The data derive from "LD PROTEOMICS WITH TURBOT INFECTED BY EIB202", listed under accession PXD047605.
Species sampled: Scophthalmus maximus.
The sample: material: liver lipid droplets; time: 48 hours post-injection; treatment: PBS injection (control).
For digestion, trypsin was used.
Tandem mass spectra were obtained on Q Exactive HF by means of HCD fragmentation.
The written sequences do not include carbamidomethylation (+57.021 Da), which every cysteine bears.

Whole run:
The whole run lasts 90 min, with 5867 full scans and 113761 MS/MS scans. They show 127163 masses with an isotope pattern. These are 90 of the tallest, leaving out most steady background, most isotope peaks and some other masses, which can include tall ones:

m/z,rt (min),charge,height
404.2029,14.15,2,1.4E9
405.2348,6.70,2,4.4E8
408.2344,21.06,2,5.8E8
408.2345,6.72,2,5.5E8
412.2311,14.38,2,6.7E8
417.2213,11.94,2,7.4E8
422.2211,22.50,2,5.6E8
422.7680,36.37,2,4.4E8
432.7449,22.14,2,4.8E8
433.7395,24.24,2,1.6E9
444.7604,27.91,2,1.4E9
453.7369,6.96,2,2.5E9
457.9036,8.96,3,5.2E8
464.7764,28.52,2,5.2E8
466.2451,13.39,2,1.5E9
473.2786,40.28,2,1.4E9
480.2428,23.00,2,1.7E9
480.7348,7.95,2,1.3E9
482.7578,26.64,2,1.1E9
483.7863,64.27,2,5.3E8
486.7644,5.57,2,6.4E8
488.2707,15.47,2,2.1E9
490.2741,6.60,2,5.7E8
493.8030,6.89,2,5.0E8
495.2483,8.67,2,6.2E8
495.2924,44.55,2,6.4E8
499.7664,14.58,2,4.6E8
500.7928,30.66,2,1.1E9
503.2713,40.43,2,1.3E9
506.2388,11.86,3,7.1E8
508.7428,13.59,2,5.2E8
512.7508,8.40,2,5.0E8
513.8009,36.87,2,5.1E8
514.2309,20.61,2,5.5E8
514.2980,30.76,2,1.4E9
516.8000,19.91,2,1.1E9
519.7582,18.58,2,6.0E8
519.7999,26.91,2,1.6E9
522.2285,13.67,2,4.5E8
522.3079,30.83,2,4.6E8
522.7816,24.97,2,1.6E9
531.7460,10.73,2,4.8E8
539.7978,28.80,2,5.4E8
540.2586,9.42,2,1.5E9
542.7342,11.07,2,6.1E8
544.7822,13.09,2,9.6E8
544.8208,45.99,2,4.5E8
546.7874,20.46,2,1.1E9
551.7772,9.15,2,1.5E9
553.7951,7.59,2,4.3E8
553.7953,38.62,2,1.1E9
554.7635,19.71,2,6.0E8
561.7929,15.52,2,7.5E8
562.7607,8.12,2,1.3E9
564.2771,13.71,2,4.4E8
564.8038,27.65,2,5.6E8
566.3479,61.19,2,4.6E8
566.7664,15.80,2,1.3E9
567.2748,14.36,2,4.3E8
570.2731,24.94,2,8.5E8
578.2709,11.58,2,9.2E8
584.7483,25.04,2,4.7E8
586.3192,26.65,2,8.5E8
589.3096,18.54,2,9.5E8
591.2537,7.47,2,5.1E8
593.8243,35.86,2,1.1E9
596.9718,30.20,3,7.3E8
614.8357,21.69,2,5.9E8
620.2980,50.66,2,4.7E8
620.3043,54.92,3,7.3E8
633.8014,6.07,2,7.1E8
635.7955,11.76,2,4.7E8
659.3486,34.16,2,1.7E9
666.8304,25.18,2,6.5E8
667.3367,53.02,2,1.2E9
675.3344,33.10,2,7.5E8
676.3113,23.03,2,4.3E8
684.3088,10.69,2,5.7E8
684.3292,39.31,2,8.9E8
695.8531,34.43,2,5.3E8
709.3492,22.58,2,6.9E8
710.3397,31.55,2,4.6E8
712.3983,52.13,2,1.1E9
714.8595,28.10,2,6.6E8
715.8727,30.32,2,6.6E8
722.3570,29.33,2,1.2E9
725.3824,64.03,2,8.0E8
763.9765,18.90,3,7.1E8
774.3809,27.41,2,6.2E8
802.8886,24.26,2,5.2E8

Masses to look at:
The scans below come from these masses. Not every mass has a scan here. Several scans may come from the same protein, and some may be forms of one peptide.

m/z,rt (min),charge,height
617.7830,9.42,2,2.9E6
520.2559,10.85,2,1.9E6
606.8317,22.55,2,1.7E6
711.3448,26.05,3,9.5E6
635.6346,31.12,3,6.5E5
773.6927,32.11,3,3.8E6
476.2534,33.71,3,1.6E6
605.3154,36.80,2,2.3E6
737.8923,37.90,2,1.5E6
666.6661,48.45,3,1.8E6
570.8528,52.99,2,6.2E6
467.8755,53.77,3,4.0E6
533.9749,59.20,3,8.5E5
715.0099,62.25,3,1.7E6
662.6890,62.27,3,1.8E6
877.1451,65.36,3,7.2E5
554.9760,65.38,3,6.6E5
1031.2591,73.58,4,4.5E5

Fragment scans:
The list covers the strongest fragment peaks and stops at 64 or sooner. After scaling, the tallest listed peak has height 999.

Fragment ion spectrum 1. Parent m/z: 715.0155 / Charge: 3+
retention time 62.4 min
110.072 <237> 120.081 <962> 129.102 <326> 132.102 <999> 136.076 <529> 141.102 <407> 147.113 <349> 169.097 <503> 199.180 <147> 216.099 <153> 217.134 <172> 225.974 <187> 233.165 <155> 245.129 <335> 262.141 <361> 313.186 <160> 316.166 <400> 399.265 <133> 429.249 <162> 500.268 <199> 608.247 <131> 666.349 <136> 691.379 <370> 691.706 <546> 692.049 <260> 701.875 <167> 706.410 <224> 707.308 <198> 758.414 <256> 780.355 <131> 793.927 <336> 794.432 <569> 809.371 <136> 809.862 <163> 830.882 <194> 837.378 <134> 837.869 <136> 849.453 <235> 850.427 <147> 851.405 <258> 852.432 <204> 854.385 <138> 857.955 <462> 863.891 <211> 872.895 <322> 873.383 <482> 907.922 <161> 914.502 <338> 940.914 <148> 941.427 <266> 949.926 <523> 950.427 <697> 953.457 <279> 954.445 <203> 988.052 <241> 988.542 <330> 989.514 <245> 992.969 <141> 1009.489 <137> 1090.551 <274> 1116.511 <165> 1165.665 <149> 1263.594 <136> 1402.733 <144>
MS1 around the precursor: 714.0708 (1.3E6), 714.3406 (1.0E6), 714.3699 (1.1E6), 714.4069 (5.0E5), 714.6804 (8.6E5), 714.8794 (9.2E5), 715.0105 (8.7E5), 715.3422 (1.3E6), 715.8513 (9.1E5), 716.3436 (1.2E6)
Candidates:
  SGPNDHVFVYFTDHGAPGIL (0.99)
From: Legumain (SMAX5B_008960, A0A2U9CHN6)
Labelled peaks: y1 132.102, immonium F 120.081, b18++ iso1 950.427, immonium Y 136.076, b18++ 949.926, b16++ 872.895, b9 953.457, b18-NH3++ 941.427, immonium H 110.072, b16-H2O++ 863.891, b7 707.308, b10 1116.511, b18-H2O++ 940.914, b8 854.385, b11 1263.594, b15++ 837.378, y4 399.265, b6 608.247

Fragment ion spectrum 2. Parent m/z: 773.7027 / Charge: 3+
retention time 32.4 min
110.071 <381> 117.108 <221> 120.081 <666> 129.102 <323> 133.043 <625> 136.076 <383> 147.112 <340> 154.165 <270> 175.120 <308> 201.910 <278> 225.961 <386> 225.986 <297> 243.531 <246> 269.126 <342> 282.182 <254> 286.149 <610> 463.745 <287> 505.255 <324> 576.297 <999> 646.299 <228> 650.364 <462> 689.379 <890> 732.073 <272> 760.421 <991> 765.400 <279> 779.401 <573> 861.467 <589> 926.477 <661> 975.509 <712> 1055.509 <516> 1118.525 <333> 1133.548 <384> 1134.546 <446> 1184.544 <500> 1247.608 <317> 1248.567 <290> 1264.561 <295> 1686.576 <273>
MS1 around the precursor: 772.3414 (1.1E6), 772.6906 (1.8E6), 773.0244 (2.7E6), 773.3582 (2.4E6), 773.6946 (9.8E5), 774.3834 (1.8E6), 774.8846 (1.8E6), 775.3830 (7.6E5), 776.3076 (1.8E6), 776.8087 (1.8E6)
Candidates:
  ERPGPIEFEECNTAIATEGAK (0.99)
From: F-BAR domain only protein 2 (FCHO2, A0A8D3EAV3)
Labelled peaks: y6 576.297, y8 760.421, y7 689.379, y10 975.509, immonium F 120.081, b8 926.477, immonium C(cam) 133.043, b2 286.149, y9 861.467, b7 779.401, b9 1055.509, b10 1184.544, b6 650.364, b2-NH3 269.126, y1 147.112, y11-NH3 1118.525, y5 505.255, y1-H2O 129.102, y12 1264.561, b8++ 463.745, y18+++ 646.299

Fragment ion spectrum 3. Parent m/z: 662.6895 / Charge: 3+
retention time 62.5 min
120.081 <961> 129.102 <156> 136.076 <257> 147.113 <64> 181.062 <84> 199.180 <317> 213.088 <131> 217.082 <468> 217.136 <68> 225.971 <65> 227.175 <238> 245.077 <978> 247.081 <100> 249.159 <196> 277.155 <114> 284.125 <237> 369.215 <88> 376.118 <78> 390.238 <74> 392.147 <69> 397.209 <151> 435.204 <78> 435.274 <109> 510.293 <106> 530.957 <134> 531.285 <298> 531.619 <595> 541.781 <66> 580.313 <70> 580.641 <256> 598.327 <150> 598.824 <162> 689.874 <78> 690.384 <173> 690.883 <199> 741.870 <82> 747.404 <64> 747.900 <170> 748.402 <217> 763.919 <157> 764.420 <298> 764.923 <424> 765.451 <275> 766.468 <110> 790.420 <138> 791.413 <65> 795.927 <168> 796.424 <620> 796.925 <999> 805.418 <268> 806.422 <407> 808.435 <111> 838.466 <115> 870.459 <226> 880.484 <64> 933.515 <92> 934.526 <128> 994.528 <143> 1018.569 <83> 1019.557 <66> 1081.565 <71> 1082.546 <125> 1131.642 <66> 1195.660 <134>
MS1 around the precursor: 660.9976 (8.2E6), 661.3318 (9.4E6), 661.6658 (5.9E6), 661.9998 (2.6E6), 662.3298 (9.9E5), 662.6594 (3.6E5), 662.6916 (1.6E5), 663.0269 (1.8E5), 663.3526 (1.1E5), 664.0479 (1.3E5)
Candidates: not identified

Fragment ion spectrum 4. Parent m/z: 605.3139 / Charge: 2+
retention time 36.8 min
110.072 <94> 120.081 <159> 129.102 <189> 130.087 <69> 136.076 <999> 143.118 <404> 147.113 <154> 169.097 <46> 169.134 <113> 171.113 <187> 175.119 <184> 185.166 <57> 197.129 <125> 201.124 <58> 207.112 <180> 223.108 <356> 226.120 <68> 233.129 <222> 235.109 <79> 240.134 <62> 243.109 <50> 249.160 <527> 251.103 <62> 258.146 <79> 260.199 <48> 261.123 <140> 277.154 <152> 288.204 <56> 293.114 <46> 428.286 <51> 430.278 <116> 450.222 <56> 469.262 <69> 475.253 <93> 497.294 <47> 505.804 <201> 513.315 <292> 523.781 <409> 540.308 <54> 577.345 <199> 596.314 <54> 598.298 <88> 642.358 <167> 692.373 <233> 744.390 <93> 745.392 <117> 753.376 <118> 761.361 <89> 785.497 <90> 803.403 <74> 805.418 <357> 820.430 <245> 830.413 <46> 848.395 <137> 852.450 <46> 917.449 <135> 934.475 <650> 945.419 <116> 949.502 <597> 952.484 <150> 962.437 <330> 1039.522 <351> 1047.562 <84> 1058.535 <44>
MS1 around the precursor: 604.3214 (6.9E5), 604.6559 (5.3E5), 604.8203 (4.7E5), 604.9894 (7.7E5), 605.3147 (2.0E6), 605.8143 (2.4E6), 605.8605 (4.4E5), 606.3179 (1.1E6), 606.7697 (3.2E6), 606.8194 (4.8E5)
Candidates:
  YPPVSSGDFLK (0.90)
  AVSFYEPQLR (0.10)
Another sequence also explains some of the peaks.
From: Putative UPF0676 protein C1494.01-like isoform 3 (SMAX5B_018843, A0A2U9BVV3)
Labelled peaks under the best match: immonium Y 136.076, y9 949.502, y10++ 523.781, a2 233.129, y1-H2O 129.102, immonium F 120.081, y1 147.113, b2 261.123, y7 753.376, y9++ 475.253, y1-NH3 130.087, precursor-H2O++ 596.314, b2-H2O 243.109, y2 260.199, y8 852.450
Likely interfering peptide: YLNQDFAALR (2+, m/z 605.81): y1 175.119, b2 277.154, y2 288.204, y4 430.278, y5 577.345, y6 692.373, y7 820.430, y8 934.475, y9 1047.562

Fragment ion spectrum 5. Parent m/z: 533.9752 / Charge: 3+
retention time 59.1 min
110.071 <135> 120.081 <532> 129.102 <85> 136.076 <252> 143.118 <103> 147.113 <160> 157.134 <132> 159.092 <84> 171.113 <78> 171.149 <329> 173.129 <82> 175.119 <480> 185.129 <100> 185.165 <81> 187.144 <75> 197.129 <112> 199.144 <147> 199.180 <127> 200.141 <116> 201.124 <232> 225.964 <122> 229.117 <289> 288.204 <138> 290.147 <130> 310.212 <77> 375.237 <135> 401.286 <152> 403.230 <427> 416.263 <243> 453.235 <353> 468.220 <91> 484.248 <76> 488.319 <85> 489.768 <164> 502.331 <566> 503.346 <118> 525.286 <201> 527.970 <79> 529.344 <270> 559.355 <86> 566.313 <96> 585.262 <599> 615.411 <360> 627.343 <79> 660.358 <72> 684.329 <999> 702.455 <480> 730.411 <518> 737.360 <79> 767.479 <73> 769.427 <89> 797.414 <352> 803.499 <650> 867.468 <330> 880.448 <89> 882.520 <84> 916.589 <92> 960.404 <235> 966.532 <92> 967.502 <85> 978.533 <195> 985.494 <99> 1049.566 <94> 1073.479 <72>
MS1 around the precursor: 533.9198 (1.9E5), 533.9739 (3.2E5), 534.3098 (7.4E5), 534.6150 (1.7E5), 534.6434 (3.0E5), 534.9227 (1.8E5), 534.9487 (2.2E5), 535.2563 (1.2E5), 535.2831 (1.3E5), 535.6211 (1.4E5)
Candidates:
  RPTDDVLTSLTLLR (0.99)
From: threonine--tRNA ligase (SMAX5B_012050, A0A2U9AY42)
Labelled peaks: b6 684.329, y7 803.499, b5 585.262, y4 502.331, y6 702.455, y1 175.119, y5 615.411, b7 797.414, int(SL) 201.124, y3 401.286, y2 288.204, b9 985.494, y8 916.589, b8-H2O 880.448, int(SL-CO) 173.129, precursor-H2O+++ 527.970, b9-H2O++ 484.248

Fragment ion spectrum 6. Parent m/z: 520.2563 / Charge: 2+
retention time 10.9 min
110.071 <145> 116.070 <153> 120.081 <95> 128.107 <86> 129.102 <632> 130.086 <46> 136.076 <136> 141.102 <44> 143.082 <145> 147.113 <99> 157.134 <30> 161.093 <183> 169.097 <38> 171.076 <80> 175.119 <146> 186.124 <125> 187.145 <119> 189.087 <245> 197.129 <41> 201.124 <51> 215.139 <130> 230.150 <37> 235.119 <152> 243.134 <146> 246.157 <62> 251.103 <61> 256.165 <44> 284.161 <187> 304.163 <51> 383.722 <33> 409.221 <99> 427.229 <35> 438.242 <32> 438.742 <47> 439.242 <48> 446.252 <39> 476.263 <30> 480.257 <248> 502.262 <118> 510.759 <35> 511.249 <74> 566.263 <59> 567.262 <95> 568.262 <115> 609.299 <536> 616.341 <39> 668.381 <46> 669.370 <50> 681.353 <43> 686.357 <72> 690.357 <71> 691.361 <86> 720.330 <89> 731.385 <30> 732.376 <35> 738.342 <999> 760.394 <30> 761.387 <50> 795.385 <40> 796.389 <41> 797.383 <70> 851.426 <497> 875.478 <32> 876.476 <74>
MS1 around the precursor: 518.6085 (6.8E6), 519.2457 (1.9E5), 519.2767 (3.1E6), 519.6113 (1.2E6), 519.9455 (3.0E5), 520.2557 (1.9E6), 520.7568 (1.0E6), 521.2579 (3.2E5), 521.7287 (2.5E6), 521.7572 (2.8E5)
Candidates:
  STIEEAYAR (0.99)
From: F-BAR domain only protein 2 (FCHO2, A0A8D3EAV3)
Labelled peaks: y6 738.342, y5 609.299, y7 851.426, y4 480.257, b2 189.087, b3-H2O 284.161, a2 161.093, int(IE) 243.134, y1 175.119, immonium Y 136.076, int(TI) 215.139, int(TI-CO) 187.145, y3 409.221, y6-H2O 720.330, b2-H2O 171.076, precursor-H2O++ 511.249, y2 246.157, int(TI-H2O) 197.129

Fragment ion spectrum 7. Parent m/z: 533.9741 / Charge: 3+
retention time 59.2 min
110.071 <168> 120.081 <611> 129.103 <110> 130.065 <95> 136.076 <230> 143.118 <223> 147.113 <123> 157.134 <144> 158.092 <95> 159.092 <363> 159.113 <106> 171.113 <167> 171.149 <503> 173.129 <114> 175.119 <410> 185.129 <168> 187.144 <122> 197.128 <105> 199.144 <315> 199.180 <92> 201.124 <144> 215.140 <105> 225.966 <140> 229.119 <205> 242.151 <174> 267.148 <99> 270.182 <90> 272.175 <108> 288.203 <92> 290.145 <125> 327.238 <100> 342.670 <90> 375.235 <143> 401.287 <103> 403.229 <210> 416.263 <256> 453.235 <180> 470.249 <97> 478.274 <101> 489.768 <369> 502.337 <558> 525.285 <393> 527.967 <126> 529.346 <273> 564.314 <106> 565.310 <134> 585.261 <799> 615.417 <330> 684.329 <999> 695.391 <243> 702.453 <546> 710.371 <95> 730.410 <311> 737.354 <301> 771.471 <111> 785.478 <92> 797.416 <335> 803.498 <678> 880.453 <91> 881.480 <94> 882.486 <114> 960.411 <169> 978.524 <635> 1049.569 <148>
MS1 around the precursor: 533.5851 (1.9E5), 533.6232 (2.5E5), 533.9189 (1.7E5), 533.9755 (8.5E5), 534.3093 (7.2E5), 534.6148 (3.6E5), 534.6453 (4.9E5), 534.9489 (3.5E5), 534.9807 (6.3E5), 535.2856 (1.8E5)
The same precursor as scan 5 and at about the same time. Shared peaks include that scan's b7, y1, y2, y3, y4, y5, y6 and y7.
Candidates:
  RPTDDVLTSLTLLR (0.99)
From: threonine--tRNA ligase (SMAX5B_012050, A0A2U9AY42)
Labelled peaks: b6 684.329, b5 585.261, y7 803.498, y4 502.337, y6 702.453, y1 175.119, b7 797.416, y5 615.417, precursor-H2O+++ 527.967, y3 401.287, y1-NH3 158.092, y2 288.203, y7-H2O 785.478, b8-H2O 880.453, b6++ 342.670

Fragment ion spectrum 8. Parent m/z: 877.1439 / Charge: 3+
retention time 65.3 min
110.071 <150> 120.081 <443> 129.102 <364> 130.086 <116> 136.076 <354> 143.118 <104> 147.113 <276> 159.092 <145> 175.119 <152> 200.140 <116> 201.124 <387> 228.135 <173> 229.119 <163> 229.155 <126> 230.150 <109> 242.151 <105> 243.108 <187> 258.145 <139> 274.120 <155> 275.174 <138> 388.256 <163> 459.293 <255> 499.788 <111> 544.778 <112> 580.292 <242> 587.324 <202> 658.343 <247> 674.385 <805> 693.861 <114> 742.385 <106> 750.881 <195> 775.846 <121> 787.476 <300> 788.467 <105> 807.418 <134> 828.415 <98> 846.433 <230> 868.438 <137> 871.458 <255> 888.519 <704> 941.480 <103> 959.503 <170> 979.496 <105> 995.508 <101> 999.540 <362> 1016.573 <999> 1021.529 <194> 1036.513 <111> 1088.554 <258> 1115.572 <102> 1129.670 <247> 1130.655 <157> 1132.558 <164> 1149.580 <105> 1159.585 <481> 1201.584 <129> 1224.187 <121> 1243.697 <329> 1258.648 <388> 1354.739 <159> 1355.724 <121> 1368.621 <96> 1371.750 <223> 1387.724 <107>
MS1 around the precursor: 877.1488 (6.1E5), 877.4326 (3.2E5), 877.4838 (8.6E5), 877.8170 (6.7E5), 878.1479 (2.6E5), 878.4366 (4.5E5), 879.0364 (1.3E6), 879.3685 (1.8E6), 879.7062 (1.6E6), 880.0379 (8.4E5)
Candidates:
  TKEEVASTLEAVQNIQTISQALQK (0.99)
From: F-BAR domain only protein 2 (FCHO2, A0A8D3EAV3)
Labelled peaks: y9 1016.573, y6 674.385, y8 888.519, b11 1159.585, b12 1258.648, int(IS) 201.124, y1-H2O 129.102, y9-NH3 999.540, y11 1243.697, y7 787.476, y1 147.113, b10 1088.554, b16++ 871.458, y4 459.293, y10 1129.670, b6 658.343, b11++ 580.292, b8 846.433, y12 1371.750, b14++ 750.881, int(QN) 243.108, int(VQ) 228.135, b9 959.503, int(EV) 229.119, y3 388.256, y12-NH3 1354.739, y2-NH3 258.145, y2 275.174, b15++ 807.418, int(VQ-CO) 200.140, y1-NH3 130.086, b13++ 693.861, b10++ 544.778, y9-H2O++ 499.788, b2 230.150, int(IQ) 242.151, b9-H2O 941.480, b8-H2O 828.415

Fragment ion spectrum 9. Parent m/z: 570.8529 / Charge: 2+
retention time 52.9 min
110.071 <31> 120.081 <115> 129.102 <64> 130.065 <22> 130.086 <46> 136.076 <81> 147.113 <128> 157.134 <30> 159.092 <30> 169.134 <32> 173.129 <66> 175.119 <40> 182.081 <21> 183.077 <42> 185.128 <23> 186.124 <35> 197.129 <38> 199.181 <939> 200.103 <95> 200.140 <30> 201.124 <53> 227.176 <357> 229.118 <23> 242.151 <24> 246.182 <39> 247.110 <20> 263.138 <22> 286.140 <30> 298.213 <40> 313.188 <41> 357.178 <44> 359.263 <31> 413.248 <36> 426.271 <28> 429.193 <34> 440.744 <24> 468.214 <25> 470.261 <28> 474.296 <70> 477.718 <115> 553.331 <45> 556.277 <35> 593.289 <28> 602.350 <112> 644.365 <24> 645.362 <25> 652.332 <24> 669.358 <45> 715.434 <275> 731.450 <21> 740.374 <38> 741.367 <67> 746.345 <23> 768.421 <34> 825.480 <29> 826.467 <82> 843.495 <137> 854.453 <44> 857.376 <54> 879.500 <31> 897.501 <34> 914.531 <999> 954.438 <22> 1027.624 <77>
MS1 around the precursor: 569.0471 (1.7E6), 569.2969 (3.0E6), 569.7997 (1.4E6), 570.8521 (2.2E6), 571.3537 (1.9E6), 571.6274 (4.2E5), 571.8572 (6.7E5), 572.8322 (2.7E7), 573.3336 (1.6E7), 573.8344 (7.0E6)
Candidates:
  LIAQLQDLVK (0.99)
From: Syntaxin 5A isoform 2 (SMAX5B_009437, A0A2U9C6A2)
Labelled peaks: y8 914.531, a2 199.181, b2 227.176, y6 715.434, y7 843.495, y1 147.113, y5 602.350, int(AQ) 200.103, y7-NH3 826.467, y9 1027.624, y4 474.296, y1-H2O 129.102, int(DL-CO) 201.124, y1-NH3 130.086, int(LQD) 357.178, int(IAQ) 313.188, b3 298.213, y2 246.182, y7-H2O++ 413.248, y8-NH3 897.501, y3 359.263, int(IA-CO) 157.134, y7-H2O 825.480, int(LQDL) 470.261, b4 426.271, int(QL) 242.151, int(DL) 229.118, int(IA) 185.128

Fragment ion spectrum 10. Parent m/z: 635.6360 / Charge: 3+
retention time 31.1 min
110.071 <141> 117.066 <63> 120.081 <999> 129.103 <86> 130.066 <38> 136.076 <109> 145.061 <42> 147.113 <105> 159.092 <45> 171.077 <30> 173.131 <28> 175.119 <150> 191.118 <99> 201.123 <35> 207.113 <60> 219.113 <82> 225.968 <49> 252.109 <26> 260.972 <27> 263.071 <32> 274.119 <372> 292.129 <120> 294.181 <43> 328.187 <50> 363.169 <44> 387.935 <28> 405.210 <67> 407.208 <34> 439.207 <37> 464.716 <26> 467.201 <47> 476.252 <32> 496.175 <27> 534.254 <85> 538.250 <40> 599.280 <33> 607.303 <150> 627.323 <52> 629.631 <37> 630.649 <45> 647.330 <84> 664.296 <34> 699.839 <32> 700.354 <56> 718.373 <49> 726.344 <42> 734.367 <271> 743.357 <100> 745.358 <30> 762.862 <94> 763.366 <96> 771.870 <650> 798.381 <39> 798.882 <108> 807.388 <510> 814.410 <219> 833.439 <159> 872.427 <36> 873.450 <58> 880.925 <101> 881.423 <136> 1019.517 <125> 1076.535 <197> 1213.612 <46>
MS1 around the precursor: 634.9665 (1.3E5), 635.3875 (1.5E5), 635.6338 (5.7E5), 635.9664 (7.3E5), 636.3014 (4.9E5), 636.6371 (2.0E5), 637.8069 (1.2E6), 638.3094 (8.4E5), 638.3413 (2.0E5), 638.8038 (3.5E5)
Candidates:
  GSFAGSANHGWVSLETER (0.99)
From: Putative UPF0676 protein C1494.01-like isoform 3 (SMAX5B_018843, A0A2U9BVV3)
Labelled peaks: immonium F 120.081, y14++ 771.870, y15++ 807.388, b3-H2O 274.119, y6 734.367, y9 1076.535, y7 833.439, y10++ 607.303, y1 175.119, immonium H 110.071, y16++ iso1 881.423, y8 1019.517, b3 292.129, y15-NH3++ 798.882, y16++ 880.925, y13++ 743.357, int(FA-CO) 191.118, y14-NH3++ 763.366, y14-H2O++ 762.862, y4 534.254, y5 647.330, int(FA) 219.113, y3 405.210, a2 117.066, y10 1213.612, immonium W 159.092, b4 363.169, b2 145.061, y15-H2O++ 798.381, precursor-H2O+++ 629.631, int(SL) 201.123, y12++ 699.839, int(SL-CO) 173.131, int(NH) 252.109

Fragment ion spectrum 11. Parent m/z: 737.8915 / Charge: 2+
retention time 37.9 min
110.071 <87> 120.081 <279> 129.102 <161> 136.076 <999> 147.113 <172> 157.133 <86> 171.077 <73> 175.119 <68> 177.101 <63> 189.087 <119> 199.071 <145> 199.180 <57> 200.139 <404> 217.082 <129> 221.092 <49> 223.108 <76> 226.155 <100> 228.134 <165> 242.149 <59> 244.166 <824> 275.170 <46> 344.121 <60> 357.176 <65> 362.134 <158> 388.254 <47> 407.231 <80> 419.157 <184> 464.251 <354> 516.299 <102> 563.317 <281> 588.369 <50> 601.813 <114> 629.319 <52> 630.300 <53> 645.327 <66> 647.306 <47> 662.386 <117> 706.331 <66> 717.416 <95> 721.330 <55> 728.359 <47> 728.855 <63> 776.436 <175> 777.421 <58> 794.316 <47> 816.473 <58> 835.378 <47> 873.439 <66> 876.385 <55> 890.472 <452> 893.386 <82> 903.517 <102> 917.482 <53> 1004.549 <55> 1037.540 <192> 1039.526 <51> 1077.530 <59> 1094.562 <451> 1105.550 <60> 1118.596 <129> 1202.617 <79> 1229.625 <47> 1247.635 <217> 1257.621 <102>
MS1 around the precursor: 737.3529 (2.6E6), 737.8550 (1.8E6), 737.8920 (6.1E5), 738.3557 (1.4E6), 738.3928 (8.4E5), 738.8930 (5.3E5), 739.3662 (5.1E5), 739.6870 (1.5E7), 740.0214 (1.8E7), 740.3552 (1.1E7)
Candidates:
  NIENTSVESLIQK (0.99)
From: F-BAR domain only protein 2 (FCHO2, A0A8D3EAV3)
Labelled peaks: a2 200.139, y11 1247.635, y1 147.113, b2 228.134, y1-H2O 129.102, y10 1118.596, y8 903.517, y6 717.416, b3 357.176, y7 816.473, y9 1004.549, y5 588.369, y3 388.254, y11-H2O 1229.625, y2 275.170
Likely interfering peptide: ESYGFNNVVGYPK (2+, m/z 737.36): b2 217.082, y2 244.166, y3 407.231, y4 464.251, y5 563.317, y6 662.386, y8 890.472, y9 1037.540, y10 1094.562, y11 1257.621

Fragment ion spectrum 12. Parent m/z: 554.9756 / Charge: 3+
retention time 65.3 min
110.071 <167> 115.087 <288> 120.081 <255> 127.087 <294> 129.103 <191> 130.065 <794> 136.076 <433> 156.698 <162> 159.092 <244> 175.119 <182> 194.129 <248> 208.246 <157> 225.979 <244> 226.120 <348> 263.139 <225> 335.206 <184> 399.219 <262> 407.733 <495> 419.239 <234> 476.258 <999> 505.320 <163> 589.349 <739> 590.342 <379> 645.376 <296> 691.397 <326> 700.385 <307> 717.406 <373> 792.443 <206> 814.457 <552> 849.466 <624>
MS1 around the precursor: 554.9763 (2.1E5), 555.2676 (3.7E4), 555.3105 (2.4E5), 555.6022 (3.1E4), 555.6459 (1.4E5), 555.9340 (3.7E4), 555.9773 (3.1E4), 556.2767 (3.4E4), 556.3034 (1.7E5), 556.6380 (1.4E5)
Candidates: unknown

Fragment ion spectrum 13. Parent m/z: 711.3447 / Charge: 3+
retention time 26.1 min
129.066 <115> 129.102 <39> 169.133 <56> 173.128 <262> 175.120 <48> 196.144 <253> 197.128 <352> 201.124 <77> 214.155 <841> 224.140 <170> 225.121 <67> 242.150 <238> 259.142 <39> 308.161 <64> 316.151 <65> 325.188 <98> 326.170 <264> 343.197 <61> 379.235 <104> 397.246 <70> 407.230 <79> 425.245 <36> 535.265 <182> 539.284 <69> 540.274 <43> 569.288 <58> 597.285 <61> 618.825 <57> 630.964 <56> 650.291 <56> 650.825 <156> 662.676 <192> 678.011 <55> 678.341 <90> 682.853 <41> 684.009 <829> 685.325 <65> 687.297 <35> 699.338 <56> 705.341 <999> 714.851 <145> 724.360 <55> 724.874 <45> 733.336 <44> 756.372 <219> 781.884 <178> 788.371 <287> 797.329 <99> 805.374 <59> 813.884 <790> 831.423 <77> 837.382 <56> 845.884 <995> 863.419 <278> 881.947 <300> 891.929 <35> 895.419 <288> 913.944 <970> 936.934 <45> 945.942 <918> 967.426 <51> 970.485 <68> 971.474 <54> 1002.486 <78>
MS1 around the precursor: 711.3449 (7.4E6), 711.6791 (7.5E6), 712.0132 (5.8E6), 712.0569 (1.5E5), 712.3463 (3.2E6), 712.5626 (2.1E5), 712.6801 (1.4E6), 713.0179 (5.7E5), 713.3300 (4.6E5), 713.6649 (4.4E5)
Candidates: no reliable match

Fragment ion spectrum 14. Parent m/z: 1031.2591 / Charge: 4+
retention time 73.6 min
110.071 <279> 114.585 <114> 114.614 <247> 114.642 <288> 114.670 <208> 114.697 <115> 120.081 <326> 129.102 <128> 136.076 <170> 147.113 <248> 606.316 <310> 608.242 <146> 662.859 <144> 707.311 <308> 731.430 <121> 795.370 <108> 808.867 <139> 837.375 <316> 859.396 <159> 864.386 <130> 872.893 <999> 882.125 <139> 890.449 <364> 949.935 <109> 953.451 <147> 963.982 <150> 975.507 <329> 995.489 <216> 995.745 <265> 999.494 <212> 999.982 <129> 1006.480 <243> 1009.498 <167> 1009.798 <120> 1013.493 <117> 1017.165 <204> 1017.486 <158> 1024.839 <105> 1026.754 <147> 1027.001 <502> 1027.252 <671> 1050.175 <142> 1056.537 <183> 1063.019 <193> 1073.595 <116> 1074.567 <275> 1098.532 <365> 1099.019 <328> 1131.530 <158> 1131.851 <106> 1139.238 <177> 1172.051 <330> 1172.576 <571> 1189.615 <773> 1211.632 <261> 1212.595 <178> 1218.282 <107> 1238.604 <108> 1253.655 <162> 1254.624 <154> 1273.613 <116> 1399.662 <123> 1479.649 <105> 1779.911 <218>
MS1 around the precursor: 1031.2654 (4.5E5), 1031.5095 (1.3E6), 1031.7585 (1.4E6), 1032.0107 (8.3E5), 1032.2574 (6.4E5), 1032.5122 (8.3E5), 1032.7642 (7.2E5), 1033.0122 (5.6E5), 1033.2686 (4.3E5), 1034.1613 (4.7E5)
Relative to scan 1, this peptide measures about 1978.98 Da heavier. Recurring here: that scan's b6, b7, b9, b15++, b16++ and b18++.
Candidates:
  SGPNDHVFVYFTDHGAPGILAFPNDELHVEDLQETIK (0.90)
From: Legumain (SMAX5B_008960, A0A2U9CHN6)
Labelled peaks: b16++ 872.893, y21++ 1189.615, precursor-NH3++++ iso1 1027.252, precursor-NH3++++ 1027.001, b21++ 1098.532, y15++ 890.449, b22++ 1172.051, y8 975.507, immonium F 120.081, b15++ 837.375, y10++ 606.316, b7 707.311, immonium H 110.071, y9 1074.567, y10 1211.632, y1 147.113, b19++ 1006.480, y15 1779.911, y17++ 999.494, b20++ 1063.019, y9-H2O 1056.537, y30+++ 1139.238, immonium Y 136.076, y36++++ 1009.498, y23++ 1253.655, y16++ 963.982, precursor-H2O++++ 1026.754, b9 953.451, b6 608.242, y11++ 662.859, b14++ 808.867, b16-NH3++ 864.386, y1-H2O 129.102, b26++ 1399.662, y6 731.430, b18++ 949.935, b13 1479.649

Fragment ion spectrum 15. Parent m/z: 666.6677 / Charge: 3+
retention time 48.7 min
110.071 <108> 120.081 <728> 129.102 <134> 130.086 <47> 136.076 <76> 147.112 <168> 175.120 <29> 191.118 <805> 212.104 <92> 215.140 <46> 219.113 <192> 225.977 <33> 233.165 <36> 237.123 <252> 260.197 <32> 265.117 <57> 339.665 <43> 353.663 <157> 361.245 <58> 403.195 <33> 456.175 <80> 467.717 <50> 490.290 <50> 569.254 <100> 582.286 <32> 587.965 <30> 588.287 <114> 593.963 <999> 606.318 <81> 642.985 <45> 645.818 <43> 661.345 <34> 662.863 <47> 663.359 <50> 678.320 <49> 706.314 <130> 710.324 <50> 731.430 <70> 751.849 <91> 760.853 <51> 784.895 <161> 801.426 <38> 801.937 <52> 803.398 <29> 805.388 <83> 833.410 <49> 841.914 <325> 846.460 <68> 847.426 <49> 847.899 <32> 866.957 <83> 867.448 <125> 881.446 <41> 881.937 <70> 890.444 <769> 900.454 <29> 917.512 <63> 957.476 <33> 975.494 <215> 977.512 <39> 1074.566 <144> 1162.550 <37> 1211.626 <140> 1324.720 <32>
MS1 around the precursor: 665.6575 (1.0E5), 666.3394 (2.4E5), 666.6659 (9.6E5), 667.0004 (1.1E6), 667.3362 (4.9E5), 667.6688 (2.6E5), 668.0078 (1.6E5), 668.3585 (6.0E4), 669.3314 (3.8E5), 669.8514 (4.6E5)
Relative to scan 14, this peptide measures about 2124.03 Da lighter. Recurring here: that scan's y1, y6, y8, y9, y10, y10++, y11++ and y15++.
Candidates:
  AFPNDELHVEDLQETIK (0.99)
From: Legumain (SMAX5B_008960, A0A2U9CHN6)
Labelled peaks: y15+++ 593.963, a2 191.118, y15++ 890.444, immonium F 120.081, y14++ 841.914, y8 975.494, b2 219.113, y1 147.112, y13++ 784.895, y9 1074.566, y10 1211.626, y1-H2O 129.102, int(PNDELH) 706.314, immonium H 110.071, int(PNDEL) 569.254, int(PN) 212.104, y10++ 606.318, int(PNDE) 456.175, y6 731.430, y15-NH3++ 881.937, y7 846.460, y3 361.245, y11++ iso1 663.359, y4 490.290, y14-NH3++ 833.410, y11++ 662.863, y1-NH3 130.086, int(TI) 215.140, y16+++ 642.985, y15-H2O++ 881.446, y8-H2O 957.476, y2 260.197, y11 1324.720

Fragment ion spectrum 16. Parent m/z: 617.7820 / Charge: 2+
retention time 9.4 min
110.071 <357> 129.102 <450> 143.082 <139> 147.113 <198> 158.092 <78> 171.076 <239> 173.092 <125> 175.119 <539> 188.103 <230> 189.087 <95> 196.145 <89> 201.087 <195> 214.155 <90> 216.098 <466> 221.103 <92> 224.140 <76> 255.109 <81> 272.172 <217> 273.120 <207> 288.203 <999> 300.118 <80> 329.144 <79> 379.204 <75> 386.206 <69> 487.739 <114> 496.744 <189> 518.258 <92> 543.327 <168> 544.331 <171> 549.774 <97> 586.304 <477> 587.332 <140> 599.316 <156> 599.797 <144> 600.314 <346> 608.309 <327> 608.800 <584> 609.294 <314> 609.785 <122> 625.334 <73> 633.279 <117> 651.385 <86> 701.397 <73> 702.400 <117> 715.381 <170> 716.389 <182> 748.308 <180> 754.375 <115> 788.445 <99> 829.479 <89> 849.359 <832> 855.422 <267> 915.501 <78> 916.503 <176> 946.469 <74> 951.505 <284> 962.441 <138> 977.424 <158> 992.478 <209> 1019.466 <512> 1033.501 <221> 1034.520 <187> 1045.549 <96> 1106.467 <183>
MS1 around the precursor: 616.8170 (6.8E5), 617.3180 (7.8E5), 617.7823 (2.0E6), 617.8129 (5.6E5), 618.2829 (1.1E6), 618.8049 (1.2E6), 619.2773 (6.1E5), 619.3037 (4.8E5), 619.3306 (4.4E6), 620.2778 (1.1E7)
Candidates:
  NTGITDDEVDR (0.99)
From: Putative UPF0676 protein C1494.01-like isoform 3 (SMAX5B_018843, A0A2U9BVV3)
Labelled peaks: y7 849.359, y1 175.119, y9 1019.466, b2 216.098, a2 188.103, b3 273.120, y6 748.308, y8 962.441, y5 633.279, y4 518.258, b3-H2O 255.109, y1-NH3 158.092, b4 386.206

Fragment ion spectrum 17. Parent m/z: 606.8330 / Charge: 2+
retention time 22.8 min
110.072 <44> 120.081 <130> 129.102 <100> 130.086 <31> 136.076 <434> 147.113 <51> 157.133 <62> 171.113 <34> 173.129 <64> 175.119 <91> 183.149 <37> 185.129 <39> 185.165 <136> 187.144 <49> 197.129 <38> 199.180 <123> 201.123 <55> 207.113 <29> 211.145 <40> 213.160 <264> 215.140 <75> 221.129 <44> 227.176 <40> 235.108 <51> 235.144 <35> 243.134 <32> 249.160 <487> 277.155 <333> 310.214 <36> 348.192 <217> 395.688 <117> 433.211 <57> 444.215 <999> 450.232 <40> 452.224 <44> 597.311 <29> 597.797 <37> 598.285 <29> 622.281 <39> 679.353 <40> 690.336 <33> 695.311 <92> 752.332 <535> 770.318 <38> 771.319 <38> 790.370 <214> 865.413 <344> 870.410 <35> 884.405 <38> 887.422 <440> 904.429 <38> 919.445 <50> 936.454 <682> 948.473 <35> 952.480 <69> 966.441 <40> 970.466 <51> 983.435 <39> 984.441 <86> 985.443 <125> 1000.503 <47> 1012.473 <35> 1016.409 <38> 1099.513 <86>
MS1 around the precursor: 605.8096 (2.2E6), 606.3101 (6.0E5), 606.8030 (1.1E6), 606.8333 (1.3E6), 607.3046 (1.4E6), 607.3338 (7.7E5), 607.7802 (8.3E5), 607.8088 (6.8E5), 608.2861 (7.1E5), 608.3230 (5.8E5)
Candidates:
  VLLPPAGDSSTR (0.99)
From: Putative UPF0676 protein C1494.01-like isoform 3 (SMAX5B_018843, A0A2U9BVV3)
Labelled peaks: y9++ 444.215, y9 887.422, b2 213.160, y8 790.370, a2 185.165, y8++ 395.688, y1 175.119, y10 1000.503, y4 450.232, y6 622.281

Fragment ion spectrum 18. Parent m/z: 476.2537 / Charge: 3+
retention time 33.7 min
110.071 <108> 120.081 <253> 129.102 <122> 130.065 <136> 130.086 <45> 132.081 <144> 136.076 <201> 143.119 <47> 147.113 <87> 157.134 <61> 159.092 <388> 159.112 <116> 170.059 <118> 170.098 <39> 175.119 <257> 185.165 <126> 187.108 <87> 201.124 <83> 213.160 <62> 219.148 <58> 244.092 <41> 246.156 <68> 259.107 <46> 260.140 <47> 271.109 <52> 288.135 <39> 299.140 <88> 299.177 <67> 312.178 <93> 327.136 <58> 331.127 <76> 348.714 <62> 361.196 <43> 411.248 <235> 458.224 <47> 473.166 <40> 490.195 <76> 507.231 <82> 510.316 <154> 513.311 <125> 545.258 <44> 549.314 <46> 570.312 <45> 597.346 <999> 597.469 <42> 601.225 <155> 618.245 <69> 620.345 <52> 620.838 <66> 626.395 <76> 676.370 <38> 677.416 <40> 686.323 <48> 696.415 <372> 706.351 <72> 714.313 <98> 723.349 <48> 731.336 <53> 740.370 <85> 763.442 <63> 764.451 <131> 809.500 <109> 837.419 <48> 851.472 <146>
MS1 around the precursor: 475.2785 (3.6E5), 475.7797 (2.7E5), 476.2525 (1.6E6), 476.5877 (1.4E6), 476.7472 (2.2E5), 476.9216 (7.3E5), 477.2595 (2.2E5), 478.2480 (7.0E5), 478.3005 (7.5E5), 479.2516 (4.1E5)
Candidates:
  WTSDQLVSVVHR (0.99)
From: Putative UPF0676 protein C1494.01-like isoform 3 (SMAX5B_018843, A0A2U9BVV3)
Labelled peaks: y5 597.346, immonium W 159.092, y6 696.415, y1 175.119, y3 411.248, b5-NH3 601.225, y4 510.316, int(LV-CO) 185.165, int(VS-CO) 159.112, y7 809.500, immonium H 110.071, b6-NH3 714.313, y2 312.178, int(VS) 187.108, b4 490.195, int(SDQ) 331.127, b5 618.245, y5++ 299.177, y11++ 620.838, int(LV) 213.160, y6++ 348.714, b6 731.336, a2 260.140, y10++ 570.312, int(DQ) 244.092, b2 288.135

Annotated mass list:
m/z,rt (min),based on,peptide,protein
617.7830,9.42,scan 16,NTGITDDEVDR,Putative UPF0676 protein C1494.01-like isoform 3 (A0A2U9BVV3)
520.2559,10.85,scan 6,STIEEAYAR,FCHO2
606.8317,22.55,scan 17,VLLPPAGDSSTR,Putative UPF0676 protein C1494.01-like isoform 3 (A0A2U9BVV3)
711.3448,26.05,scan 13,not assigned,-
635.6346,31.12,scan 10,GSFAGSANHGWVSLETER,Putative UPF0676 protein C1494.01-like isoform 3 (A0A2U9BVV3)
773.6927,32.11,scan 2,ERPGPIEFEECNTAIATEGAK,FCHO2
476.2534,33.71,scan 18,WTSDQLVSVVHR,Putative UPF0676 protein C1494.01-like isoform 3 (A0A2U9BVV3)
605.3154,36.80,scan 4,YPPVSSGDFLK,Putative UPF0676 protein C1494.01-like isoform 3 (A0A2U9BVV3)
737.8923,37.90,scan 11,NIENTSVESLIQK,FCHO2
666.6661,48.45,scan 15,AFPNDELHVEDLQETIK,Legumain (A0A2U9CHN6)
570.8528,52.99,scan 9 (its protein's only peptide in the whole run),LIAQLQDLVK,Syntaxin 5A isoform 2 (A0A2U9C6A2) (rests on one peptide)
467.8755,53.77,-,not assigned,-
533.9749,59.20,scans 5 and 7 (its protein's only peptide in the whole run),RPTDDVLTSLTLLR,threonine--tRNA ligase (A0A2U9AY42) (rests on one peptide)
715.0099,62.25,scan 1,SGPNDHVFVYFTDHGAPGIL,Legumain (A0A2U9CHN6)
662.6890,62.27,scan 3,not assigned,-
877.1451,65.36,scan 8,TKEEVASTLEAVQNIQTISQALQK,FCHO2
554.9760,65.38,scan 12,not assigned,-
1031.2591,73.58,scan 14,SGPNDHVFVYFTDHGAPGILAFPNDELHVEDLQETIK,Legumain (A0A2U9CHN6)

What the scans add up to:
- Scans 1, 14 and 15: 3 peptides of Legumain (SMAX5B_008960, A0A2U9CHN6). These scans cover residues 135-171 of its 436 residues.
- Scans 2, 6, 8 and 11: 4 peptides of F-BAR domain only protein 2 (FCHO2, A0A8D3EAV3). These scans cover residues 43-51, 115-138, 241-253 and 263-283 of its 1031 residues.
- Scans 4, 10, 16, 17 and 18: 5 peptides of Putative UPF0676 protein C1494.01-like isoform 3 (SMAX5B_018843, A0A2U9BVV3). These scans cover residues 44-54, 76-93, 240-263 and 287-297 of its 307 residues.